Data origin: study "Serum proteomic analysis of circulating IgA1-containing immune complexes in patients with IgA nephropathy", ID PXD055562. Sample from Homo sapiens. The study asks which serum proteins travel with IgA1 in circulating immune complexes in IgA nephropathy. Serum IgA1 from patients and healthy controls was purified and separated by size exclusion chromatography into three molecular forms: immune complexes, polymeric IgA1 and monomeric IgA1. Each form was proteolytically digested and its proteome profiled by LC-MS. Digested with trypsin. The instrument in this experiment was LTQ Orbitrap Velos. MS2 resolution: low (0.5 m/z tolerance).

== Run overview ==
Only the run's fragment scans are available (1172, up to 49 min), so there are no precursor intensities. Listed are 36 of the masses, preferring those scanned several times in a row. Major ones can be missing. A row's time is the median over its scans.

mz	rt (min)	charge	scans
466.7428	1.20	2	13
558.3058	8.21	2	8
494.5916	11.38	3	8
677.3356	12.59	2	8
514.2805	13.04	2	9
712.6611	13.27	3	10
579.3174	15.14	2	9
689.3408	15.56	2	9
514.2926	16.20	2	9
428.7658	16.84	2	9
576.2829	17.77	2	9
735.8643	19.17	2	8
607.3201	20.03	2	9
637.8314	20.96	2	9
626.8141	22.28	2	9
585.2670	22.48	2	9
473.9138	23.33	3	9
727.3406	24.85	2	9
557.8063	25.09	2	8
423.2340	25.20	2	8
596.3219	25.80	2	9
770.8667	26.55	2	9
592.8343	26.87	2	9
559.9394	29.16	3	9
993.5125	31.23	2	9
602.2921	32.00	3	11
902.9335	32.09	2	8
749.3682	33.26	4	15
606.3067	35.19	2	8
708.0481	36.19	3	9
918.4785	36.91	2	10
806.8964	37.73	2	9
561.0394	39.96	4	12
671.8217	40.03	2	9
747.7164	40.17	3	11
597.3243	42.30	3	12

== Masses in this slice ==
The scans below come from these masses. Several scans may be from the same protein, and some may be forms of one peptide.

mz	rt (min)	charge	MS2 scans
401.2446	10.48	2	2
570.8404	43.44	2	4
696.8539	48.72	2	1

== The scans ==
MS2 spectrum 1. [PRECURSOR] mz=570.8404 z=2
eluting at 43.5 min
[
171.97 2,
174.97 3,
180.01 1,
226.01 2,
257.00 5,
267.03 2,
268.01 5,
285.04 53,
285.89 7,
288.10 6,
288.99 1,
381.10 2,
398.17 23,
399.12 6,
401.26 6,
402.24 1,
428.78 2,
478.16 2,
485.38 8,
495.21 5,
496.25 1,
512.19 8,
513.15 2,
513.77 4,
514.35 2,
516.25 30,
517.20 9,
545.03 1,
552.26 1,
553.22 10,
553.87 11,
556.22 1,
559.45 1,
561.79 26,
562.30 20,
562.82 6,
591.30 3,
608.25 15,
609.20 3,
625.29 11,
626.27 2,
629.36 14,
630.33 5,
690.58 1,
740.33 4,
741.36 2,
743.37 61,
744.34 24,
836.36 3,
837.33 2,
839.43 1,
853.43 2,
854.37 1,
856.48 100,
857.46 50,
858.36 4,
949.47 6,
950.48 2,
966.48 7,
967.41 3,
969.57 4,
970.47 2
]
Ranked matches:
1. PDSVIVKNIR | low
2. IGNMARPLLR | very low
The fragments do not clearly separate these candidates.
From: DnaJ homolog subfamily C member 28 (DNAJC28, Q9NX36), if the peptide is right
Marked peaks under the best match: 561.79 (p-H2O^2), 629.36 (y5), 512.19 (b5), 966.48 (b9), 399.12 (b4), 949.47 (b9-NH3), 288.10 (y2), 630.33 (y5 13C), 174.97 (y1), 967.41 (b9 13C), 836.36 (b8-NH3), 513.15 (b5 13C), 853.43 (b8), 950.48 (b9-NH3 13C), 854.37 (b8 13C)

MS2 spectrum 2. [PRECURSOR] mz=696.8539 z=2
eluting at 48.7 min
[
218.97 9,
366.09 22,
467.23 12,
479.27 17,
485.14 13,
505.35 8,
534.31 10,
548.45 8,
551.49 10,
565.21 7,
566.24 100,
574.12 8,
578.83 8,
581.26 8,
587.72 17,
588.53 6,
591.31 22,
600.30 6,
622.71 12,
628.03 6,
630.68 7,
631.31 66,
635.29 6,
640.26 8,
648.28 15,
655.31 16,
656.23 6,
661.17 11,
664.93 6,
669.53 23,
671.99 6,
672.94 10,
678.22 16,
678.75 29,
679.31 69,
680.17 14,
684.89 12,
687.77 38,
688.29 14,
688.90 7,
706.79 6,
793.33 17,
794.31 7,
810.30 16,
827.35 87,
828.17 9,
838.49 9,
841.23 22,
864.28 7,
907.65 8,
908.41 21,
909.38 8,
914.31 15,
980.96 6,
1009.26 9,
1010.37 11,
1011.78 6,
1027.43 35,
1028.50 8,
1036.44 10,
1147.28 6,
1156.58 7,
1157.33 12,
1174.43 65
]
Ranked matches:
1. ENIQDNISLFSL | high
From: Inter-alpha-trypsin inhibitor heavy chain H2 (ITIH2, P19823)
Marked peaks: 566.24 (y5), 827.35 (b7), 679.31 (y6), 1174.43 (b10), 687.77 (p-H2O^2), 1027.43 (b9), 366.09 (y3), 908.41 (y8), 793.33 (y7), 479.27 (y4), 810.30 (b7-NH3), 914.31 (b8), 680.17 (y6 13C), 485.14 (b4), 467.23 (b4-H2O), 1010.37 (b9-NH3), 1036.44 (y9), 828.17 (b7 13C), 218.97 (y2), 909.38 (y8 13C), 1028.50 (b9 13C), 794.31 (y7 13C), 1156.58 (b10-H2O), 600.30 (b5)

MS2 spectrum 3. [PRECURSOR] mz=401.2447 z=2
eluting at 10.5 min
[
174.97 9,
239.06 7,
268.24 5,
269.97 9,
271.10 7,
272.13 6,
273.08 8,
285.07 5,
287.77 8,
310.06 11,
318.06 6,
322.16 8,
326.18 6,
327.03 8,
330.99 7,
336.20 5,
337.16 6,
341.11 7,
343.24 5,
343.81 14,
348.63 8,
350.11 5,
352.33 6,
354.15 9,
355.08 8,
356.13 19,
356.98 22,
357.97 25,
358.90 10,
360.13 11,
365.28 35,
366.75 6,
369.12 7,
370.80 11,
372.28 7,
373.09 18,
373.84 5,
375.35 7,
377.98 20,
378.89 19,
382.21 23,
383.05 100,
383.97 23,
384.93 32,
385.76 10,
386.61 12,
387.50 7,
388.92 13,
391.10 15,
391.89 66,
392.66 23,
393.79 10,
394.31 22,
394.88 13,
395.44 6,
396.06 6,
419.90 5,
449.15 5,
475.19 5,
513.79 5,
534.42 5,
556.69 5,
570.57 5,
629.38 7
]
Ranked matches:
1. TAVLELR | low
From: Titin (TTN, Q8WZ42), if the peptide is right
Marked peaks: 391.89 (p-H2O^2), 174.97 (y1), 629.38 (y5)

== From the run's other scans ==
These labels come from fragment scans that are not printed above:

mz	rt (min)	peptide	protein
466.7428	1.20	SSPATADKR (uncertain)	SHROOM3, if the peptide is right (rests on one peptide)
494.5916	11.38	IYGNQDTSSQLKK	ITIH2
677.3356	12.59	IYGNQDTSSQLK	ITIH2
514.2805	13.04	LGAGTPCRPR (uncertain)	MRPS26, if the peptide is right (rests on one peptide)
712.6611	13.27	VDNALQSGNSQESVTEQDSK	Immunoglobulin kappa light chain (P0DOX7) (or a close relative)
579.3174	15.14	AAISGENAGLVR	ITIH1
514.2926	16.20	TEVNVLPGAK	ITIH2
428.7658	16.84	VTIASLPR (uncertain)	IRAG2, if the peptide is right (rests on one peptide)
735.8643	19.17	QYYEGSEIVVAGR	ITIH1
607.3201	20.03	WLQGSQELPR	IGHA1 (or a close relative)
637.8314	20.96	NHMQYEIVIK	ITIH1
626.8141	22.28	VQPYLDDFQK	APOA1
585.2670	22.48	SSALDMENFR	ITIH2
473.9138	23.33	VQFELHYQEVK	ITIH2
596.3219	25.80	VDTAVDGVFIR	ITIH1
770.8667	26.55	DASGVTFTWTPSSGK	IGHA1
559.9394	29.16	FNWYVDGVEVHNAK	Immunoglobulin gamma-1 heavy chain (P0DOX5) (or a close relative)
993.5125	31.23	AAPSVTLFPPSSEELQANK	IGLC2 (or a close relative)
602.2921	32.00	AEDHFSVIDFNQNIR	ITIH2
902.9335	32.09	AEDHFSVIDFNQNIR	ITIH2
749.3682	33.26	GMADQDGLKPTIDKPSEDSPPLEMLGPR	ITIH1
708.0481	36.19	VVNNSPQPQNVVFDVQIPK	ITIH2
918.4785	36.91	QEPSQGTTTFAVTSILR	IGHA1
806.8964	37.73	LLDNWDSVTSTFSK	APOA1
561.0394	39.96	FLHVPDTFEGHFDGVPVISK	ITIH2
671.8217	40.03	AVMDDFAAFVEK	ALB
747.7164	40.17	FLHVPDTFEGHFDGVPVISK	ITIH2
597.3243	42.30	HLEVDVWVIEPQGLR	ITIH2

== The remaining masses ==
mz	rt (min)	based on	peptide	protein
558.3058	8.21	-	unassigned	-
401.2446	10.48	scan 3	TAVLELR (only a guess)	TTN, if the peptide is right
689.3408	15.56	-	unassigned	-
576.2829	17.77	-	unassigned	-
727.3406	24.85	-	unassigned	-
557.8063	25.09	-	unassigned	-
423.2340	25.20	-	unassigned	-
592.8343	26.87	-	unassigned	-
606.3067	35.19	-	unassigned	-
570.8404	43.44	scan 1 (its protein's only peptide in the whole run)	PDSVIVKNIR (uncertain)	DNAJC28, if the peptide is right (rests on one peptide)
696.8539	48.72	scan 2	ENIQDNISLFSL	ITIH2